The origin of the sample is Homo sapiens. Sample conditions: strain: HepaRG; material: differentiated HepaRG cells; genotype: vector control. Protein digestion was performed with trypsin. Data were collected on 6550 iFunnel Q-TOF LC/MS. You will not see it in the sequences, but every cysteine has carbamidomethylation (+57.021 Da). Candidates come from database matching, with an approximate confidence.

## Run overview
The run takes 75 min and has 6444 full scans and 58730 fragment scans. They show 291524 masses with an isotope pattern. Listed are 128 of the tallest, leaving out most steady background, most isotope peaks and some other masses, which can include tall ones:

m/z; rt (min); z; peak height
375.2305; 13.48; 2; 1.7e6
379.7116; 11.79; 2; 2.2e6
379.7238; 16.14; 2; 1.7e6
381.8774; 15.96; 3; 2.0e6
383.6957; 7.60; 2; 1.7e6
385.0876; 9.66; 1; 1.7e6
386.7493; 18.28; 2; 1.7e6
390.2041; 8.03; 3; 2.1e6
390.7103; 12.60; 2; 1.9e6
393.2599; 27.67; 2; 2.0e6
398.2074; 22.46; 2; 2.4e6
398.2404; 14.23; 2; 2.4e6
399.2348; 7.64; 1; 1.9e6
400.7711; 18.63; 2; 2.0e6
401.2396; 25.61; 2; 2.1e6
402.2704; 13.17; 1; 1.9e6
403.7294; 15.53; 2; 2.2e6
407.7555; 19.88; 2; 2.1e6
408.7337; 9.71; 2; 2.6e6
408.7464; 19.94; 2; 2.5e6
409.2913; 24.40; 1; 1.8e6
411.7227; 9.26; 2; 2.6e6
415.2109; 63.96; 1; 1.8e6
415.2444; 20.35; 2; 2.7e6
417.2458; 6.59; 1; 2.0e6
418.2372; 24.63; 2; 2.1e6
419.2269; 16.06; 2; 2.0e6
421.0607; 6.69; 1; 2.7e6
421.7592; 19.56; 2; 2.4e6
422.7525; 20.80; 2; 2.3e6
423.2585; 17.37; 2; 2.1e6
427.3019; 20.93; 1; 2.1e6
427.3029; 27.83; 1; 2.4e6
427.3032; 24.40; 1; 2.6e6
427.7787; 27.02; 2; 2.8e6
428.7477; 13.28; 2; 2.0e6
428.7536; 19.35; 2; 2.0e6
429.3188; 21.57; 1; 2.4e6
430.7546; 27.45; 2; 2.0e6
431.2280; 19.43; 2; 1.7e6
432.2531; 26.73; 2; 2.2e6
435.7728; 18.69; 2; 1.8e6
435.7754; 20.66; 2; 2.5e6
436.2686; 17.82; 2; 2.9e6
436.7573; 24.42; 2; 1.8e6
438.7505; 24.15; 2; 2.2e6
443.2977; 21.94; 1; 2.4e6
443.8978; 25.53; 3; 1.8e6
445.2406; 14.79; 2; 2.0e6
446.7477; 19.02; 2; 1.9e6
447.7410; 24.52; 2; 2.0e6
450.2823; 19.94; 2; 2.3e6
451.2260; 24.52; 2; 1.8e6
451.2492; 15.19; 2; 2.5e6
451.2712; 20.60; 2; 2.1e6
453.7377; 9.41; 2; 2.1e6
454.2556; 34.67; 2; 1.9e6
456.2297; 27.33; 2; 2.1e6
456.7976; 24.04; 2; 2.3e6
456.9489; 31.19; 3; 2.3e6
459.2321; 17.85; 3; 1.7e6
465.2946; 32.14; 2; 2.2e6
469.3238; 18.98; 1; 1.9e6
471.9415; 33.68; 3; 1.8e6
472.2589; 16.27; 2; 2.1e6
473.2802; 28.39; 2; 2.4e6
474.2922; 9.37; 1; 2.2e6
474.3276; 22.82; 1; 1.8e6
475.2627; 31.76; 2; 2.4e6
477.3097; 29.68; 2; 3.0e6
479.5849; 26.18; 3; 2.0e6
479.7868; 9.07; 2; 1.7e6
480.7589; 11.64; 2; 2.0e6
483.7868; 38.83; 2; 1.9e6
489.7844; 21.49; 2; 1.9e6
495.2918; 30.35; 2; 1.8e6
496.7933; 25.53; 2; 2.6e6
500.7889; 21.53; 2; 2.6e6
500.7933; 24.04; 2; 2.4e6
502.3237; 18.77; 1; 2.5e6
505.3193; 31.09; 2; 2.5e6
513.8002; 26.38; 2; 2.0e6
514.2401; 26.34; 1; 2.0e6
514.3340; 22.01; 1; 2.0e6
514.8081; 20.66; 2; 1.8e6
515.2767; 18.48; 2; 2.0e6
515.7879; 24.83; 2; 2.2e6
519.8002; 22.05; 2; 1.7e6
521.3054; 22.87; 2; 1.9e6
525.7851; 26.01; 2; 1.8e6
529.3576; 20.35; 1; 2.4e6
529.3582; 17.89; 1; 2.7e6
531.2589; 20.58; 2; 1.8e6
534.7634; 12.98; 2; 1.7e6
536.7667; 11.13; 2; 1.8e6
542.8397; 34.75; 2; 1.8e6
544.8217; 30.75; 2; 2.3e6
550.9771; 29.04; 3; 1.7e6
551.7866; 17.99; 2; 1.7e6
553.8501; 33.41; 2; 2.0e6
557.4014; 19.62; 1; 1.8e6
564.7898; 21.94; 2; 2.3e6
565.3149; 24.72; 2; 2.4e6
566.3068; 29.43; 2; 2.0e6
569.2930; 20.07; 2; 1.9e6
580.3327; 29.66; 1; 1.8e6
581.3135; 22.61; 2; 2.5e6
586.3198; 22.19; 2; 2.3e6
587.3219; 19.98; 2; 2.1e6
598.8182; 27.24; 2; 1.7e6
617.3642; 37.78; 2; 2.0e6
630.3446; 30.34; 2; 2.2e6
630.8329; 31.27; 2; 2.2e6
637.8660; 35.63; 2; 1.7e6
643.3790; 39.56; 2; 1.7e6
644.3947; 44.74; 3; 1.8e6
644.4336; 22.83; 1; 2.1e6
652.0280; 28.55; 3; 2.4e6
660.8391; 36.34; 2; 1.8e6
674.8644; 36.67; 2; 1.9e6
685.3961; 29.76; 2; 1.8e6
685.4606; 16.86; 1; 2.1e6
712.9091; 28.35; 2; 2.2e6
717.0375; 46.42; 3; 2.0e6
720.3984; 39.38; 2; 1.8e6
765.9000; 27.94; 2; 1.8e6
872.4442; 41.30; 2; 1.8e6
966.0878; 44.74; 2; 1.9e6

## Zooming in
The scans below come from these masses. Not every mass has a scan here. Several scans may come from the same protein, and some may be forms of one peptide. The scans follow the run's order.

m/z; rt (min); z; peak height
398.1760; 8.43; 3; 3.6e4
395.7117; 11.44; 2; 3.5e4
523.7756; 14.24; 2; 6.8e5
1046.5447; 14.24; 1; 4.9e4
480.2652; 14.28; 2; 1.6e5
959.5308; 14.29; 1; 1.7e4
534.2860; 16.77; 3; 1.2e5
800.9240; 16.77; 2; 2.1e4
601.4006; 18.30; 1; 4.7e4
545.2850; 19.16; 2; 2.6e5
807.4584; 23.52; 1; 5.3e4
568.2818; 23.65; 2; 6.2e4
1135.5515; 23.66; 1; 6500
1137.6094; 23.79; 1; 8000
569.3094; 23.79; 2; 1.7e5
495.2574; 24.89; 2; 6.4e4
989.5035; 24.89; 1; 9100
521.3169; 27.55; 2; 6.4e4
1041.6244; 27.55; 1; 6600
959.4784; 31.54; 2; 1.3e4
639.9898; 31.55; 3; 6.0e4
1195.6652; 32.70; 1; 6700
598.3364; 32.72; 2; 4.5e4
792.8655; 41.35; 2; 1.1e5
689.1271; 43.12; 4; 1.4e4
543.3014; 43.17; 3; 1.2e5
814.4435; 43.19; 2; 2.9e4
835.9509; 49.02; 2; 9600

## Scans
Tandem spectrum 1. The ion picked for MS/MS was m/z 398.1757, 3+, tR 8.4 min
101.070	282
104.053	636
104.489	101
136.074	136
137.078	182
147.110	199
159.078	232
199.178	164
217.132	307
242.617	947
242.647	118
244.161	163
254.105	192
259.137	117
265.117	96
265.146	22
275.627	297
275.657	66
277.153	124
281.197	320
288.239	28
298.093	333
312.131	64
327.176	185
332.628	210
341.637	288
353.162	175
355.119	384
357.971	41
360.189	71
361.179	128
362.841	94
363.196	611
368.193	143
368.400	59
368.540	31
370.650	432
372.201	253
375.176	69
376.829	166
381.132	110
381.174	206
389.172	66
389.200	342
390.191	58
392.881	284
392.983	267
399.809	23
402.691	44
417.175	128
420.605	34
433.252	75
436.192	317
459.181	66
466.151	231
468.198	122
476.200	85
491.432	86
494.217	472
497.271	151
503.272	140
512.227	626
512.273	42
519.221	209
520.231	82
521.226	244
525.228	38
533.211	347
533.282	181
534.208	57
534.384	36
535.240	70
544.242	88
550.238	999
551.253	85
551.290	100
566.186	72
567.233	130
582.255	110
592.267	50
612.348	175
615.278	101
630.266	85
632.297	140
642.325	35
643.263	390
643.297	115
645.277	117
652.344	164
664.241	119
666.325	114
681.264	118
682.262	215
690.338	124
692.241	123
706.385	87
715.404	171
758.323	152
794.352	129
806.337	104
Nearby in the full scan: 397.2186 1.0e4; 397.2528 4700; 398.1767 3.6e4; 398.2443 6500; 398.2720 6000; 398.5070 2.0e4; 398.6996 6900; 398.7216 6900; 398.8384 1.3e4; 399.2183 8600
Annotated peaks:
- y3, 436.192
- y4, 550.238
- y4²⁺, 275.627
- y5, 681.264
- y6, 794.352
- b2, 298.093
- b4, 512.227
- b5, 643.263
- b7²⁺, 459.181
- y2-NH3, 259.137
- y4-NH3, 533.211
- y5-NH3, 664.241
- y5-NH3²⁺, 332.628
- y6-NH3²⁺, 389.172
- b3-H2O, 381.132
- b4-H2O, 494.217
- b6-NH3²⁺, 370.650
- immonium M, 104.053
Candidates, best first: {"CHTIMNCTR": "90%"}

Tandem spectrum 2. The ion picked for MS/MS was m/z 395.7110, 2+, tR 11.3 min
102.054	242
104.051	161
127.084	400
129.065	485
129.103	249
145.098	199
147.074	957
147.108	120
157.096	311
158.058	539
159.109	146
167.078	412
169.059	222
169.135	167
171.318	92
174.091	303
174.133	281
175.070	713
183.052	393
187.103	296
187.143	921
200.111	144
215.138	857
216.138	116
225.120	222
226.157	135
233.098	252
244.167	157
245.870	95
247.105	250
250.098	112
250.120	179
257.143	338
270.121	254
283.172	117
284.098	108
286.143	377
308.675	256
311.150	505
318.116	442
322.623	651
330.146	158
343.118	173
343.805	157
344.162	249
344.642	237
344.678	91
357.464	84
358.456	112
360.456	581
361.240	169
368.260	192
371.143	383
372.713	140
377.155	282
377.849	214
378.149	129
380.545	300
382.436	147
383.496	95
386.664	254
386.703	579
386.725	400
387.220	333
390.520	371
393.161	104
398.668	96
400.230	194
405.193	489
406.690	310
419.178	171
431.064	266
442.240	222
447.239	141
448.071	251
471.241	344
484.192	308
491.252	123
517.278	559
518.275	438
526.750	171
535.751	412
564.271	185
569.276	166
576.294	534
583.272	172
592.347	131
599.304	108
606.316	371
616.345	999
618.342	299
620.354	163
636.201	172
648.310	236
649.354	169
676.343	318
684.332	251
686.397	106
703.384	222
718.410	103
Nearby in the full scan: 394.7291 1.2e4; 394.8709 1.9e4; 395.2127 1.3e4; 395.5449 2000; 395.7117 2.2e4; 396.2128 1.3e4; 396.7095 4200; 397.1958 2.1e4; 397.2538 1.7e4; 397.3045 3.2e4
Annotated peaks:
- y2, 244.167
- y4, 517.278
- y5, 616.345
- y5²⁺, 308.675
- y6, 703.384
- b2, 175.070
- b4, 387.220
- y1-H2O, 129.103
- a2, 147.074
- prec-H2O²⁺, 386.703
Candidates, best first: {"SSVLCPK": "99%"}

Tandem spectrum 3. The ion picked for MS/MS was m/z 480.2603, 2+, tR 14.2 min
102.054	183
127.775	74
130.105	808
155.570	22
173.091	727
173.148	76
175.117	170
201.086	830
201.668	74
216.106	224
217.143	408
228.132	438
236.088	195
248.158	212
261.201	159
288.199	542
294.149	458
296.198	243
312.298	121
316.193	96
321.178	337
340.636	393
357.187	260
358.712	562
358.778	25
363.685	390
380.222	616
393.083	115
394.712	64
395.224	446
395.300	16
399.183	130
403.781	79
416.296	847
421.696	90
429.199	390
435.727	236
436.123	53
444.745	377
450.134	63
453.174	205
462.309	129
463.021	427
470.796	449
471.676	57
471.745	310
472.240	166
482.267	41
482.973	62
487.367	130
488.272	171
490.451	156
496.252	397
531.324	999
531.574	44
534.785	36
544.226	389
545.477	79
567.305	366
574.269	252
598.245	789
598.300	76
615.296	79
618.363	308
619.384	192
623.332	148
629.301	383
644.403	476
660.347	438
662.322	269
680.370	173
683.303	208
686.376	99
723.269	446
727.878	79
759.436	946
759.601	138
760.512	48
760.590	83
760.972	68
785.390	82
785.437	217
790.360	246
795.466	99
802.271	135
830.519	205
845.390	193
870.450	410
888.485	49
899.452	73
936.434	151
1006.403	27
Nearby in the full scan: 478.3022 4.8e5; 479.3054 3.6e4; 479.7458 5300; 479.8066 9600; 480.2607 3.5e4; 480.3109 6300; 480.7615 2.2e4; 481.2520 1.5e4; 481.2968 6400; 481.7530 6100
Annotated peaks:
- y1, 175.117
- y2, 288.199
- y3, 416.296
- y4, 531.324
- y5, 644.403
- y6, 759.436
- y6²⁺, 380.222
- y7, 888.485
- y7²⁺, 444.745
- b2, 201.086
- b4, 429.199
- b5, 544.226
- b7, 785.390
- a2, 173.091
- prec-NH3²⁺, 471.745
- int(DLDK), 472.240
- immonium E, 102.054
Candidates, best first: {"AEDLDKLR": "99%"}

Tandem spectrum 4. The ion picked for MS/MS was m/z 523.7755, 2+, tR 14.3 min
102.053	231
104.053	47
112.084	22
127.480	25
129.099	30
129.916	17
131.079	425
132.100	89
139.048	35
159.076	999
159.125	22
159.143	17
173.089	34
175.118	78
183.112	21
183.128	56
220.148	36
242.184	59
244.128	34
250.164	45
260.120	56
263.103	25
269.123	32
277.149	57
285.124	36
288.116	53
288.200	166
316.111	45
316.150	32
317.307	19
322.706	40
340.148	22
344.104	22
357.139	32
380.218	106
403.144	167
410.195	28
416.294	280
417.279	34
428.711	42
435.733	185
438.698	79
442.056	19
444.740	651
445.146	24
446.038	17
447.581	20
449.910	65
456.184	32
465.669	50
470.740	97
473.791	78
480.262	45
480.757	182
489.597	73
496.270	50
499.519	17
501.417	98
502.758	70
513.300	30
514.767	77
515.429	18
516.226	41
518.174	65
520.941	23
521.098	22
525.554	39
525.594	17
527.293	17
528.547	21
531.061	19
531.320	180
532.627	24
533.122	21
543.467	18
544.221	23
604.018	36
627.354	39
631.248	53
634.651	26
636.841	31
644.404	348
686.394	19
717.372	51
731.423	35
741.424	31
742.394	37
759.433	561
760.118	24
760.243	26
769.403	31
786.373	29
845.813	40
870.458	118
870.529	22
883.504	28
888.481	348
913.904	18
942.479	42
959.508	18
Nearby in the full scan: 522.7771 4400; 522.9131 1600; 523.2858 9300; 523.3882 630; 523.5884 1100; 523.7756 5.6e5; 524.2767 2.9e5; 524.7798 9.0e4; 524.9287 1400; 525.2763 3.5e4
Relative to scan 3, this peptide measures about 87.03 Da heavier. The peaks in common include scan 3's y2, y3, y4, y5, y6, y6²⁺, y7 and y7²⁺. Shifted by that mass: that scan's b2 to 288.116 (b3 here), b4 to 516.226 (b5 here), b5 to 631.248 (b6 here).
Annotated peaks:
- y1, 175.118
- y2, 288.200
- y3, 416.294
- y4, 531.320
- y5, 644.404
- y5²⁺, 322.706
- y6, 759.433
- y6²⁺, 380.218
- y7, 888.481
- y7²⁺, 444.740
- y8, 959.508
- y8²⁺, 480.262
- b2, 159.076
- b3, 288.116
- b4, 403.144
- b5, 516.226
- b6, 631.248
- y6-H2O, 741.424
- y6-NH3, 742.394
- y7-H2O, 870.458
- y7-H2O²⁺, 435.733
- y8-NH3, 942.479
- a2, 131.079
- a3, 260.120
- prec-H2O²⁺, 514.767
- int(KL), 242.184
- int(DK), 244.128
- int(AED), 316.111
- immonium E, 102.053
Candidates, best first: {"SAEDLDKLR": "99%"}

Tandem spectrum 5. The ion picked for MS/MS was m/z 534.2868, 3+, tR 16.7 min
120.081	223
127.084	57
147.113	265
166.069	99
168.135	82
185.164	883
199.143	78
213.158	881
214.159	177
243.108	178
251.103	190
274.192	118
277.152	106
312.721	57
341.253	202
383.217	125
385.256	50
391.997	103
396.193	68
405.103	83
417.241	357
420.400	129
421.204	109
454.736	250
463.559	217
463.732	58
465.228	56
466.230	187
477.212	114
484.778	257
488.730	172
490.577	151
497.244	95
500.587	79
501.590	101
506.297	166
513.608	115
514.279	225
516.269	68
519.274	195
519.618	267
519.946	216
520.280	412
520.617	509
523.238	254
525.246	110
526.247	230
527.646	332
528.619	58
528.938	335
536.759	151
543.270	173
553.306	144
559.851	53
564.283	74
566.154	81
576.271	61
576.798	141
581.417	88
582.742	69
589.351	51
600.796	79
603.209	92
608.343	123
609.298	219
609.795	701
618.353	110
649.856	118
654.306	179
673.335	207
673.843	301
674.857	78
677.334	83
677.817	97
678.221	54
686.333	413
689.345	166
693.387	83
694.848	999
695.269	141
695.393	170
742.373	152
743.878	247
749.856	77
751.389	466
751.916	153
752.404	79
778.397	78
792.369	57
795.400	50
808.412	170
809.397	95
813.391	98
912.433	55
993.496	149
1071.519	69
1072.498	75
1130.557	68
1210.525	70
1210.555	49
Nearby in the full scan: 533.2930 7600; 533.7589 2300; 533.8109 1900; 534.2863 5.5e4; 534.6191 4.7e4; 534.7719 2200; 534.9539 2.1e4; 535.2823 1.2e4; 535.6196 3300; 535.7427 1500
Annotated peaks:
- y1, 147.113
- y4, 417.241
- y6, 693.387
- y7, 808.412
- y9, 993.496
- y9²⁺, 497.244
- y10, 1130.557
- y11²⁺, 609.298
- y12²⁺, 694.848
- y13²⁺, 751.389
- b2, 213.158
- b5, 608.343
- b8²⁺, 454.736
- b9, 1071.519
- y7-NH3²⁺, 396.193
- y11-NH3²⁺, 600.796
- y12-NH3²⁺, 686.333
- y13-H2O²⁺, 742.373
- a2, 185.164
- prec-NH3³⁺, 528.619
Candidates, best first: {"VLK(carb)SHGQDYLVGNK": "90%"}

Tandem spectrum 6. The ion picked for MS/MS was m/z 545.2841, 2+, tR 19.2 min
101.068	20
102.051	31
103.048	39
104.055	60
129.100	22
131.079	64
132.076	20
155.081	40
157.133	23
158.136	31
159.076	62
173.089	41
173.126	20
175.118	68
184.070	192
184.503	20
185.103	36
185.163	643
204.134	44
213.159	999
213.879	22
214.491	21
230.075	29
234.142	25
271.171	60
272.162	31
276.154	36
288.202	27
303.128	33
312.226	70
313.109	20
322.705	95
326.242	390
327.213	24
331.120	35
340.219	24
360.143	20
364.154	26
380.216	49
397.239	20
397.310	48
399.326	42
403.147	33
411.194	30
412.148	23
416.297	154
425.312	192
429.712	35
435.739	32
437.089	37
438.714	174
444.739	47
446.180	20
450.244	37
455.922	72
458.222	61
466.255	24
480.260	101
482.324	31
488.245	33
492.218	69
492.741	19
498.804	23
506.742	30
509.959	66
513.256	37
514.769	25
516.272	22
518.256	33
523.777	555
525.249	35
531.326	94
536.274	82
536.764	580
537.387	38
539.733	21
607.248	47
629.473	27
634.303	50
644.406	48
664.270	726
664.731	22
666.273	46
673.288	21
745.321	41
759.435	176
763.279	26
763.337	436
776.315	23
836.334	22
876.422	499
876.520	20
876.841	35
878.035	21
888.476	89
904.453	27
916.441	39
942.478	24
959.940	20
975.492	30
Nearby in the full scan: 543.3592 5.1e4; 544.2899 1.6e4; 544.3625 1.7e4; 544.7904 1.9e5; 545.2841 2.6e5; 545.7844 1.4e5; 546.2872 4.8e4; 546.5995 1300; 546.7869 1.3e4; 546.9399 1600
Compared with scan 4, the neutral mass is about 43.02 Da heavier. The peaks in common include that scan's y4, y5, y5²⁺, y6, y6²⁺, y7, y7²⁺ and y8²⁺.
Annotated peaks:
- y1, 175.118
- y2, 288.202
- y3, 416.297
- y4, 531.326
- y5, 644.406
- y5²⁺, 322.705
- y6, 759.435
- y6²⁺, 380.216
- y7, 888.476
- y7²⁺, 444.739
- y8²⁺, 480.260
- b3, 331.120
- b8²⁺, 458.222
- y2-NH3, 271.171
- y7-H2O²⁺, 435.739
- y8-NH3, 942.478
- b2-H2O, 184.070
- b3-H2O, 313.109
- a3, 303.128
- prec-H2O²⁺, 536.274
- prec-NH3²⁺, 536.764
Candidates, best first: {"(carb)-SAEDLDKLR": "90%"}

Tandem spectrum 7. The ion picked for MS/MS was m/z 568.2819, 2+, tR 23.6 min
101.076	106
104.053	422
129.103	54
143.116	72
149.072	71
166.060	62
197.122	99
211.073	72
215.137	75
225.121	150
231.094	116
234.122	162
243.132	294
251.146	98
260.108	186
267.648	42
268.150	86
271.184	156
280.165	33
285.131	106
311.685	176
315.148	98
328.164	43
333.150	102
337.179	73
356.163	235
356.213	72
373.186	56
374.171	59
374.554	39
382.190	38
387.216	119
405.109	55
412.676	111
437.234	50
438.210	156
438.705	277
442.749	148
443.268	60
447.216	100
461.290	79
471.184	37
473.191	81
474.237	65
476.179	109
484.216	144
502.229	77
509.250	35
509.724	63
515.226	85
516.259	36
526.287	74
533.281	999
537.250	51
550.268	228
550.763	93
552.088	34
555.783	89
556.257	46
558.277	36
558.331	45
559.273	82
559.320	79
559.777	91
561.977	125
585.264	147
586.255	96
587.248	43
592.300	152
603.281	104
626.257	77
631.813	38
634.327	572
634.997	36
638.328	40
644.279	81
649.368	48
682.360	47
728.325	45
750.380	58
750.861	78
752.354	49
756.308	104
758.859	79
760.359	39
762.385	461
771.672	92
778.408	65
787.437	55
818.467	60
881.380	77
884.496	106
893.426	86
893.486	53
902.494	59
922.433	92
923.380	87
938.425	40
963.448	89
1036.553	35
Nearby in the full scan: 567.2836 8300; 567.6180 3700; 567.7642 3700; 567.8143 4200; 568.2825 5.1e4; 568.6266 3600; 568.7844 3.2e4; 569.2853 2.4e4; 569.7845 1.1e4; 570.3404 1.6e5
Annotated peaks:
- y4, 533.281
- y5, 634.327
- y6, 762.385
- y7, 893.426
- y7²⁺, 447.216
- b2, 243.132
- b3, 374.171
- b4, 502.229
- b5, 603.281
- y4-NH3, 516.259
- y6-NH3²⁺, 373.186
- y7-H2O²⁺, 438.210
- y7-NH3²⁺, 438.705
- b2-H2O, 225.121
- b3-H2O, 356.163
- b4-H2O, 484.216
- b5-H2O, 585.264
- b5-NH3, 586.255
- a2, 215.137
- a4, 474.237
- prec-H2O²⁺, 559.273
- immonium M, 104.053
- prec-H2O²⁺ 13C, 559.777
Candidates, best first: {"ELMQTPNFR": "99%"}

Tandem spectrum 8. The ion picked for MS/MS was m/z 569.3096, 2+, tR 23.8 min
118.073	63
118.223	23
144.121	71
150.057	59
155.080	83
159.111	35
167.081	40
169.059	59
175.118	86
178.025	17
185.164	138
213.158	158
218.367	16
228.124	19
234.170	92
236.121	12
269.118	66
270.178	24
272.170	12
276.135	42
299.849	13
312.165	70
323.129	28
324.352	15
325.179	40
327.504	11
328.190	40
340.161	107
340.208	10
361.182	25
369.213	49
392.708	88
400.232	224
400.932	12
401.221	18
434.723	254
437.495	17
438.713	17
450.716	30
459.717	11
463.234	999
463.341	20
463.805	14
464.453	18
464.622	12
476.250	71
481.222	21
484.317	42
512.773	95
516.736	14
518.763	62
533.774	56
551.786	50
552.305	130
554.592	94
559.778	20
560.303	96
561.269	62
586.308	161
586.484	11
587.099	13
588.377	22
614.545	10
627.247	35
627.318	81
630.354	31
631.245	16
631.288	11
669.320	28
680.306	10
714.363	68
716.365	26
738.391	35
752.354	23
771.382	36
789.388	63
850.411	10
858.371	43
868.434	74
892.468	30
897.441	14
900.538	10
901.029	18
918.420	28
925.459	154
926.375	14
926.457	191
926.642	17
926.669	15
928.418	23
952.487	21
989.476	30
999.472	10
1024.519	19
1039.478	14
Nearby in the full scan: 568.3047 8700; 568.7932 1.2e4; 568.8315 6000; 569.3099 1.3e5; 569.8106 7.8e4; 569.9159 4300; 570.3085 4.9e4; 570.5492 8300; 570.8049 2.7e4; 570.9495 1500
Annotated peaks:
- y1, 175.118
- y4, 400.232
- y5, 586.308
- y6, 714.363
- y7, 771.382
- y8, 868.434
- y8²⁺, 434.723
- y9, 925.459
- y9²⁺, 463.234
- y10, 1024.519
- y10²⁺, 512.773
- b2, 213.158
- b3, 270.178
- b6, 552.305
- b7, 738.391
- b9, 892.468
- a2, 185.164
- prec-H2O²⁺, 560.303
- int(GP), 155.080
- int(GPGQ), 340.161
Candidates, best first: {"LVGPGQWPGAR": "99%"}

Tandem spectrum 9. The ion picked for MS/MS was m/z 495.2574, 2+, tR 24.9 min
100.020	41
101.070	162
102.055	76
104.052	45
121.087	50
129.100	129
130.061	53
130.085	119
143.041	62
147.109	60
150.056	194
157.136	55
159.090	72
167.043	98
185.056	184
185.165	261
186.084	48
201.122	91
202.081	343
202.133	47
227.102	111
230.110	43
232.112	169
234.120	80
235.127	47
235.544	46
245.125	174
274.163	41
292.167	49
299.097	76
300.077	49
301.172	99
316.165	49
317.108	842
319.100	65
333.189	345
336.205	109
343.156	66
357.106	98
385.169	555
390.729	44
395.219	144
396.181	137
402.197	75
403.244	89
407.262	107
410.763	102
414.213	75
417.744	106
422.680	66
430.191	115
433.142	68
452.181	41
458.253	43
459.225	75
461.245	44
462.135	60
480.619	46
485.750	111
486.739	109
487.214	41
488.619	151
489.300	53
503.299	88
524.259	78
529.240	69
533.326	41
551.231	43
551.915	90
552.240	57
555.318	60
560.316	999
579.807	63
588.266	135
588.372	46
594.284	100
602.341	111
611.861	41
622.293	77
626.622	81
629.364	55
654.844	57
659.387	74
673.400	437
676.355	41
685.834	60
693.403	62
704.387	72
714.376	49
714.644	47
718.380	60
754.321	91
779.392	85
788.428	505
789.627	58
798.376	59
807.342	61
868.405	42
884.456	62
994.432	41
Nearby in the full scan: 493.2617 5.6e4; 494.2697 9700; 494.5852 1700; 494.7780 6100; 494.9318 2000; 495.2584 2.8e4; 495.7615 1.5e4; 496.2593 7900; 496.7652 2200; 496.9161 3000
Annotated peaks:
- y2, 333.189
- y4, 503.299
- y5, 560.316
- y6, 673.400
- y7, 788.428
- b2, 202.081
- b3, 317.108
- b4, 430.191
- b5, 487.214
- y1-H2O, 129.100
- y1-NH3, 130.085
- y2-NH3, 316.165
- y8-H2O, 884.456
- b2-NH3, 185.056
- b3-H2O, 299.097
- b3-NH3, 300.077
- a4, 402.197
- prec-NH3²⁺, 486.739
- int(GGLW), 414.213
- immonium W, 159.090
Candidates, best first: {"SNDIGGLWK": "99%"}

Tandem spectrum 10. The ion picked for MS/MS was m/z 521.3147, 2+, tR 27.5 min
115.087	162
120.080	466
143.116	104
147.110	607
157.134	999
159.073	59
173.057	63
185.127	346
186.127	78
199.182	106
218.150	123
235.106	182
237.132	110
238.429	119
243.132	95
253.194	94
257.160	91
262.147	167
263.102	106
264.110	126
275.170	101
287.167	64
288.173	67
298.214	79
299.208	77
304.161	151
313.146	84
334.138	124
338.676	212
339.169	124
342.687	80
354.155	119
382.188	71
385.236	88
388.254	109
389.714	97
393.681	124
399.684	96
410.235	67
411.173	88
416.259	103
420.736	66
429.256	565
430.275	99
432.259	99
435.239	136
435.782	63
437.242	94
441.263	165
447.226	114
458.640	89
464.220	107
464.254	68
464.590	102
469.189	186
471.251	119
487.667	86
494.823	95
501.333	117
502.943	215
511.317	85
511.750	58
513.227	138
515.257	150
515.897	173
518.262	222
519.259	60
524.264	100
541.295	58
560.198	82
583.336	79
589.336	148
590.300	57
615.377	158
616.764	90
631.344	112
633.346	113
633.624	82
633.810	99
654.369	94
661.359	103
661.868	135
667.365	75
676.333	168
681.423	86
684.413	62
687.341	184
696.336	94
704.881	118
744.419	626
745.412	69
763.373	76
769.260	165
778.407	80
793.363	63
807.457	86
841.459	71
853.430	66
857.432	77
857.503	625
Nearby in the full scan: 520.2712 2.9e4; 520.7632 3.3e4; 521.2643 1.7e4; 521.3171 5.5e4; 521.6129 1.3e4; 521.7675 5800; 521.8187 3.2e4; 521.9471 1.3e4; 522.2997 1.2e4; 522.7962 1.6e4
Annotated peaks:
- y1, 147.110
- y2, 275.170
- y3, 388.254
- y4, 501.333
- y5, 615.377
- y6, 744.419
- y7, 857.503
- y7²⁺, 429.256
- b2, 185.127
- b3, 298.214
- b5, 541.295
- b6, 654.369
- y2-H2O, 257.160
- y7-NH3²⁺, 420.736
- b5-NH3, 524.264
- a2, 157.134
Candidates, best first: {"AIIENLIQK": "90%"}

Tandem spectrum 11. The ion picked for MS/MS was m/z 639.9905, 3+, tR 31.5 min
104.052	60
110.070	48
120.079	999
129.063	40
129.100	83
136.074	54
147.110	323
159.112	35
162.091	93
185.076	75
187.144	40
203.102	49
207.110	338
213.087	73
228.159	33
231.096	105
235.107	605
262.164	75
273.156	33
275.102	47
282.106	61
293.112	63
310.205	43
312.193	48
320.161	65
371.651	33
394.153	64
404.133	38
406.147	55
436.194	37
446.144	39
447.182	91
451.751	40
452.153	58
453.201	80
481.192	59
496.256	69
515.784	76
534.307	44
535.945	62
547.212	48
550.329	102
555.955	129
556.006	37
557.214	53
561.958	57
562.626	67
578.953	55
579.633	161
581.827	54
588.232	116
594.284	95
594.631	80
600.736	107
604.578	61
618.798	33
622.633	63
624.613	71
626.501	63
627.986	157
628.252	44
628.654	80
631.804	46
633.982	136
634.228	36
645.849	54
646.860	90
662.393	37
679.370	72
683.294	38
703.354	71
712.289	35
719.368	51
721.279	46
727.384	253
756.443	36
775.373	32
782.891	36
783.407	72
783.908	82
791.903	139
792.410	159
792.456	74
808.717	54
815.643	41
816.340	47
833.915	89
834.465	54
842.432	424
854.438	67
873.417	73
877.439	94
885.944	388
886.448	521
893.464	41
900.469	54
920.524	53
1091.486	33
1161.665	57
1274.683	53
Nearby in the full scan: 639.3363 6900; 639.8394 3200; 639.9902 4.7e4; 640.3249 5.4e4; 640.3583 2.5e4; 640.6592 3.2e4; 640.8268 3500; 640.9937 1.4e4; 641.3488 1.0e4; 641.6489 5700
Annotated peaks:
- y1, 147.110
- y4, 550.329
- y5, 679.370
- y6, 792.456
- y7, 920.524
- y9, 1161.665
- y10²⁺, 645.849
- y11²⁺, 727.384
- y12²⁺, 791.903
- y13²⁺, 842.432
- y13³⁺, 561.958
- y14²⁺, 885.944
- b2, 235.107
- b5, 628.252
- y1-H2O, 129.100
- y7-H2O²⁺, 451.751
- y8-H2O²⁺, 515.784
- y12-H2O²⁺, 782.891
- y12-NH3²⁺, 783.407
- y13-NH3²⁺, 833.915
- b4-H2O, 447.182
- b14-H2O²⁺, 877.439
- a2, 207.110
- prec-H2O³⁺, 633.982
- int(TE-CO), 203.102
- int(TE-H2O), 213.087
- int(TE), 231.096
- int(EY-H2O), 275.102
- int(EY), 293.112
- int(STEY), 481.192
- immonium F, 120.079
- immonium Y, 136.074
- y12-NH3²⁺ 13C, 783.908
- y12²⁺ 13C, 792.410
- y14²⁺ 13C, 886.448
Candidates, best first: {"FSTEYELQQLEQFKK": "99%"}

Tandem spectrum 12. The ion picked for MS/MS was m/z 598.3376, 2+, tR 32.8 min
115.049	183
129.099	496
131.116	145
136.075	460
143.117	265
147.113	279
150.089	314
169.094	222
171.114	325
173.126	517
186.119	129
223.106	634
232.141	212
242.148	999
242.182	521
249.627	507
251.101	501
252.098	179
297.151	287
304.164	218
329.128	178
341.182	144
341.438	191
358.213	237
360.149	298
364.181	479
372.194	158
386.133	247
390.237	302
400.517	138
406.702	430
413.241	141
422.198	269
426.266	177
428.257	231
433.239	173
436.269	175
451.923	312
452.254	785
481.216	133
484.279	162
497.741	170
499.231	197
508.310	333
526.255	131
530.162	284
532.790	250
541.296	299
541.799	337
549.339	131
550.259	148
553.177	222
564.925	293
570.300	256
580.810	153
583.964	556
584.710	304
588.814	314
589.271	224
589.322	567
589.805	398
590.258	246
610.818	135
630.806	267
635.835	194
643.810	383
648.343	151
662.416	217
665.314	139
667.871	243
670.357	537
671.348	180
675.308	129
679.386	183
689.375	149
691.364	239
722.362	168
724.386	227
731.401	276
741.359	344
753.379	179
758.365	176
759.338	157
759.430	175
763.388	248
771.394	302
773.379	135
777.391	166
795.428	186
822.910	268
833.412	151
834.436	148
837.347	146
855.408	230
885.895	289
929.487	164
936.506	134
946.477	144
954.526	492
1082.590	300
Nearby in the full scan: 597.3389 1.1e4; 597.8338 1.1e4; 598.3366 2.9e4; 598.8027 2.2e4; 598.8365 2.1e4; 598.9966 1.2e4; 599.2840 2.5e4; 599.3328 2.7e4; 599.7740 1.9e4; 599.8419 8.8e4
Annotated peaks:
- y1, 147.113
- y5, 549.339
- y6, 662.416
- y7²⁺, 413.241
- y8, 954.526
- y9, 1082.590
- y9²⁺, 541.799
- b2, 242.148
- y8-H2O, 936.506
- y9-H2O²⁺, 532.790
- immonium Y, 136.075
Candidates, best first: {"IQEYIIAFAK": "90%"}

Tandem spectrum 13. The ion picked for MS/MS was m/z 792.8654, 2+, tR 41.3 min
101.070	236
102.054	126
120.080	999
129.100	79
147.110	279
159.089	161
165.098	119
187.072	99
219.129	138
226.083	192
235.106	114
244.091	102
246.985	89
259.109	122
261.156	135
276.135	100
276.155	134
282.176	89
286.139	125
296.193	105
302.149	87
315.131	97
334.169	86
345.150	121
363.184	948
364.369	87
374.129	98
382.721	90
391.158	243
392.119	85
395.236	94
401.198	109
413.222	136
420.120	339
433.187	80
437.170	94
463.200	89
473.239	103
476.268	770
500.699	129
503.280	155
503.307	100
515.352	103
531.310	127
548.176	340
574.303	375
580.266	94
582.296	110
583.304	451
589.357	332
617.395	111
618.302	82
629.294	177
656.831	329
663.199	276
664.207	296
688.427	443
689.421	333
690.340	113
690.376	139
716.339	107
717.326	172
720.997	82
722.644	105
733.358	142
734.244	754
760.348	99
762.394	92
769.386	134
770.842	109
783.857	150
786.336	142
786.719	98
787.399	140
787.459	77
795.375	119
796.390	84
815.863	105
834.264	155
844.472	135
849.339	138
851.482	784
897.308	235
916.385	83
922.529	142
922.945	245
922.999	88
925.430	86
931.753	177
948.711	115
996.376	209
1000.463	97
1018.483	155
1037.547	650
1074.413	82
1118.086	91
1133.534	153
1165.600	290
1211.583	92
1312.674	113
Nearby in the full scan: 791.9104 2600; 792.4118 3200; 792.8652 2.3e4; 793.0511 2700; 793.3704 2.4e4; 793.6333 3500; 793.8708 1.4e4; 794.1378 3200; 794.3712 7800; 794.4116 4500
Annotated peaks: nothing assigned
Candidates, best first: unknown

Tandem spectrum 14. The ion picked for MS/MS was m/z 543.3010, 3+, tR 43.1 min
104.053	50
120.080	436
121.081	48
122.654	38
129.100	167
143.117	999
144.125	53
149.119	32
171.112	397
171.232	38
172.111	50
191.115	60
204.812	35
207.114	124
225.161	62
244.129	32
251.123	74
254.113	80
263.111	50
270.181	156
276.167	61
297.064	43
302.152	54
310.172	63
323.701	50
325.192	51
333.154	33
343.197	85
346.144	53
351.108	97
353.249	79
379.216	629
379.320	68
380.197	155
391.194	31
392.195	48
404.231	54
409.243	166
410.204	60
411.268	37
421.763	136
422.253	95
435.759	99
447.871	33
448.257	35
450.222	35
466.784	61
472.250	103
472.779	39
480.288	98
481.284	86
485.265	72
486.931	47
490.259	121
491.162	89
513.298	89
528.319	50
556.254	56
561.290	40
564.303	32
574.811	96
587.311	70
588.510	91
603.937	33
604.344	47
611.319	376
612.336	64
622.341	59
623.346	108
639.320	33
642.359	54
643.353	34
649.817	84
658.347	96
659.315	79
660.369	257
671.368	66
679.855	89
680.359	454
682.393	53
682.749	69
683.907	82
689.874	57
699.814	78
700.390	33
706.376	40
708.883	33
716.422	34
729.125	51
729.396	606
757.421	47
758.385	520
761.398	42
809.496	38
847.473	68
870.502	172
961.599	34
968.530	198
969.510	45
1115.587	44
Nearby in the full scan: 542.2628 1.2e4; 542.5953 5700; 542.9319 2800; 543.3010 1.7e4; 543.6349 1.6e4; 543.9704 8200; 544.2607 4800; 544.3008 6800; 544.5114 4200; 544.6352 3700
Annotated peaks:
- y2, 310.172
- y3, 409.243
- y4, 480.288
- y5, 611.319
- y6, 758.385
- y8, 968.530
- y9, 1115.587
- y10²⁺, 622.341
- y11²⁺, 679.855
- y12²⁺, 729.396
- b2, 171.112
- b3, 270.181
- b5, 513.298
- b6, 660.369
- b7, 757.421
- b7²⁺, 379.216
- b8, 870.502
- b8²⁺, 435.759
- b10²⁺, 574.811
- y1-H2O, 129.100
- b6-H2O, 642.359
- b6-NH3, 643.353
- a2, 143.117
- int(DK), 244.129
- int(MAV), 302.152
- int(VDK), 343.197
- int(DKF), 391.194
- int(LFM), 392.195
- immonium M, 104.053
- immonium F, 120.080
Candidates, best first: {"GLVDKFPLFMAVYK": "99%"}

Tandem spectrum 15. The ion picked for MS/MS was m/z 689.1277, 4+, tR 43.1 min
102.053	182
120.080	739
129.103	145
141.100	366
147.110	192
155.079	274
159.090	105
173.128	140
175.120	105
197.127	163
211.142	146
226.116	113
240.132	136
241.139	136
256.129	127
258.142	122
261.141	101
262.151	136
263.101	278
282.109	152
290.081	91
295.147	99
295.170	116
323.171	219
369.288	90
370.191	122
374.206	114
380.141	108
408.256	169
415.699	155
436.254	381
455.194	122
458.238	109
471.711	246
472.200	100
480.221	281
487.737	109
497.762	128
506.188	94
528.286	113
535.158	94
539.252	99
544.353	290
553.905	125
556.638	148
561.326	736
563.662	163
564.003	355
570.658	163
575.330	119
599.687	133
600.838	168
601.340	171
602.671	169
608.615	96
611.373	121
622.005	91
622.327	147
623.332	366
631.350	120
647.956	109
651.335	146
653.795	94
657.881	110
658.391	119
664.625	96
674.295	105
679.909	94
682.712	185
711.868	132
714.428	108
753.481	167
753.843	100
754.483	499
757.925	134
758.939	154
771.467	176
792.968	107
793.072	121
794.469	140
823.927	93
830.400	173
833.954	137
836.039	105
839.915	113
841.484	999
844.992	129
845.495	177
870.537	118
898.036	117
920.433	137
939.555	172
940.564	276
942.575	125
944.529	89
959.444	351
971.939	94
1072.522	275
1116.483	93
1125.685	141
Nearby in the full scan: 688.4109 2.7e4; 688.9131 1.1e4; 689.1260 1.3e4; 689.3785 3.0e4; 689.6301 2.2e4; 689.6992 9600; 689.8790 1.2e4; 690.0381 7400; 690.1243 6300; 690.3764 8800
Annotated peaks:
- y1, 147.110
- y7, 771.467
- y8, 870.537
- y11²⁺, 600.838
- y15²⁺, 792.968
- y16²⁺, 841.484
- y16³⁺, 561.326
- y17²⁺, 898.036
- b2, 258.142
- b5, 601.340
- b7, 830.400
- b7²⁺, 415.699
- b8, 959.444
- b8²⁺, 480.221
- b9, 1072.522
- y1-H2O, 129.103
- b2-H2O, 240.132
- b4-H2O, 436.254
- b8-NH3²⁺, 471.711
- b13-H2O²⁺, 711.868
- int(PAS), 256.129
- int(PVFN), 458.238
- int(NDEL), 472.200
- int(FNDE), 506.188
- immonium E, 102.053
- immonium F, 120.080
Candidates, best first: {"KEPVFNDELPASILCGIVSVKPNVK": "90%"}

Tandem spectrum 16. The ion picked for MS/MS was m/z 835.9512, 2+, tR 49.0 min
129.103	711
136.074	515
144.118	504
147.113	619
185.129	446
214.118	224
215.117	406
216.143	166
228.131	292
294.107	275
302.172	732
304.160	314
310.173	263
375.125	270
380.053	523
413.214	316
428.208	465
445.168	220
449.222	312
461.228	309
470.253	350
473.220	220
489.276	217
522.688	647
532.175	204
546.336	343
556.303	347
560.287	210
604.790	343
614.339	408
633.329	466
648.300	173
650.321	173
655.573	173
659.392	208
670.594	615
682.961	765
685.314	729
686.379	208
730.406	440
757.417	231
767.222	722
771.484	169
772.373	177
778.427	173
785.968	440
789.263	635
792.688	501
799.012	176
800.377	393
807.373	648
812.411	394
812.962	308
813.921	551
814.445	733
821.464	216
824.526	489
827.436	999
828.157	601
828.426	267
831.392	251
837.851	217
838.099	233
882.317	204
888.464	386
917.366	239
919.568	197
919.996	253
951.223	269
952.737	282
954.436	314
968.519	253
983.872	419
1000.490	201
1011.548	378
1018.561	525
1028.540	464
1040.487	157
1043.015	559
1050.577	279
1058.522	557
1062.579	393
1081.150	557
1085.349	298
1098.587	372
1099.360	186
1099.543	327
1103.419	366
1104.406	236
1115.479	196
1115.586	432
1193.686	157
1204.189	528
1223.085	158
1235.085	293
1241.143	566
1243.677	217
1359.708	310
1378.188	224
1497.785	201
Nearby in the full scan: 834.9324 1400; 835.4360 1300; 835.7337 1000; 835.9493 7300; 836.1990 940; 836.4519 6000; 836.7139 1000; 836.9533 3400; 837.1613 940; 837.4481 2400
Annotated peaks:
- y1, 147.113
- y2, 310.173
- y8, 968.519
- y9, 1115.586
- y10, 1243.677
- b2, 214.118
- b4, 428.208
- b5, 556.303
- prec-NH3²⁺, 827.436
- immonium Y, 136.074
Candidates, best first: {"(carb)-GLVDKFPLFMAVYK": "35%"}

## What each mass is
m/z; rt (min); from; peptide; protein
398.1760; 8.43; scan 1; CHTIMNCTR; SDHB
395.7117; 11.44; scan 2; SSVLCPK; SLC44A1
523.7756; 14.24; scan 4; SAEDLDKLR; GSTA1 (or a close relative)
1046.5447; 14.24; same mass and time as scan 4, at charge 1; SAEDLDKLR; GSTA1 (or a close relative)
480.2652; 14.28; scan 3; AEDLDKLR; GSTA1 (or a close relative)
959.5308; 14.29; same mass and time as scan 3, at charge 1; AEDLDKLR; GSTA1 (or a close relative)
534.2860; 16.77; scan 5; VLK(carb)SHGQDYLVGNK; GSTA1 (or a close relative)
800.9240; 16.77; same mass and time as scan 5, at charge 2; VLK(carb)SHGQDYLVGNK; GSTA1 (or a close relative)
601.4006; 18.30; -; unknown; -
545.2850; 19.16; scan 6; (carb)-SAEDLDKLR; GSTA1 (or a close relative)
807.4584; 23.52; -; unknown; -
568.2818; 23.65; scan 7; ELMQTPNFR; GPD1
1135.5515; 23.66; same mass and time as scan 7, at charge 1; ELMQTPNFR; GPD1
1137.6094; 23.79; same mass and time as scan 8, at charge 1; LVGPGQWPGAR; FMO3
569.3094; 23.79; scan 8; LVGPGQWPGAR; FMO3
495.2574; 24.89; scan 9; SNDIGGLWK; FMO3
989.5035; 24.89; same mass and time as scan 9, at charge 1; SNDIGGLWK; FMO3
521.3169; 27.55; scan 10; AIIENLIQK; CPD
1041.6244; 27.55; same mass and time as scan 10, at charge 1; AIIENLIQK; CPD
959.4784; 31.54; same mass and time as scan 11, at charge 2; FSTEYELQQLEQFKK; ANPEP
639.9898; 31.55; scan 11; FSTEYELQQLEQFKK; ANPEP
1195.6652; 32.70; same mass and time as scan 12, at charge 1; IQEYIIAFAK; FMO3
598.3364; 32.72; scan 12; IQEYIIAFAK; FMO3
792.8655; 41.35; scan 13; unknown; -
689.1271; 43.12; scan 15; KEPVFNDELPASILCGIVSVKPNVK; FMO3
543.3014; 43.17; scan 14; GLVDKFPLFMAVYK; GPD1
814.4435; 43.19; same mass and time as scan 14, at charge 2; GLVDKFPLFMAVYK; GPD1
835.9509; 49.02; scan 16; (carb)-GLVDKFPLFMAVYK (only a guess); GPD1, if the peptide is right

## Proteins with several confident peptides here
- Scans 3, 4, 5 and 6: 3 peptides of Glutathione S-transferase A1 (GSTA1, P08263). These scans cover residues 37-45 and 139-152 of its 222 residues. Each could also come from a close relative.
- Scans 7 and 14: 2 peptides of Glycerol-3-phosphate dehydrogenase [NAD(+)], cytoplasmic (GPD1, P21695). These scans cover residues 179-187 and 314-327 of its 349 residues. Scan 16 may belong here too.
- Scans 8, 9, 12 and 15: 4 peptides of Flavin-containing monooxygenase 3 (FMO3, P31513). These scans cover residues 34-42, 87-96, 280-304 and 473-483 of its 532 residues.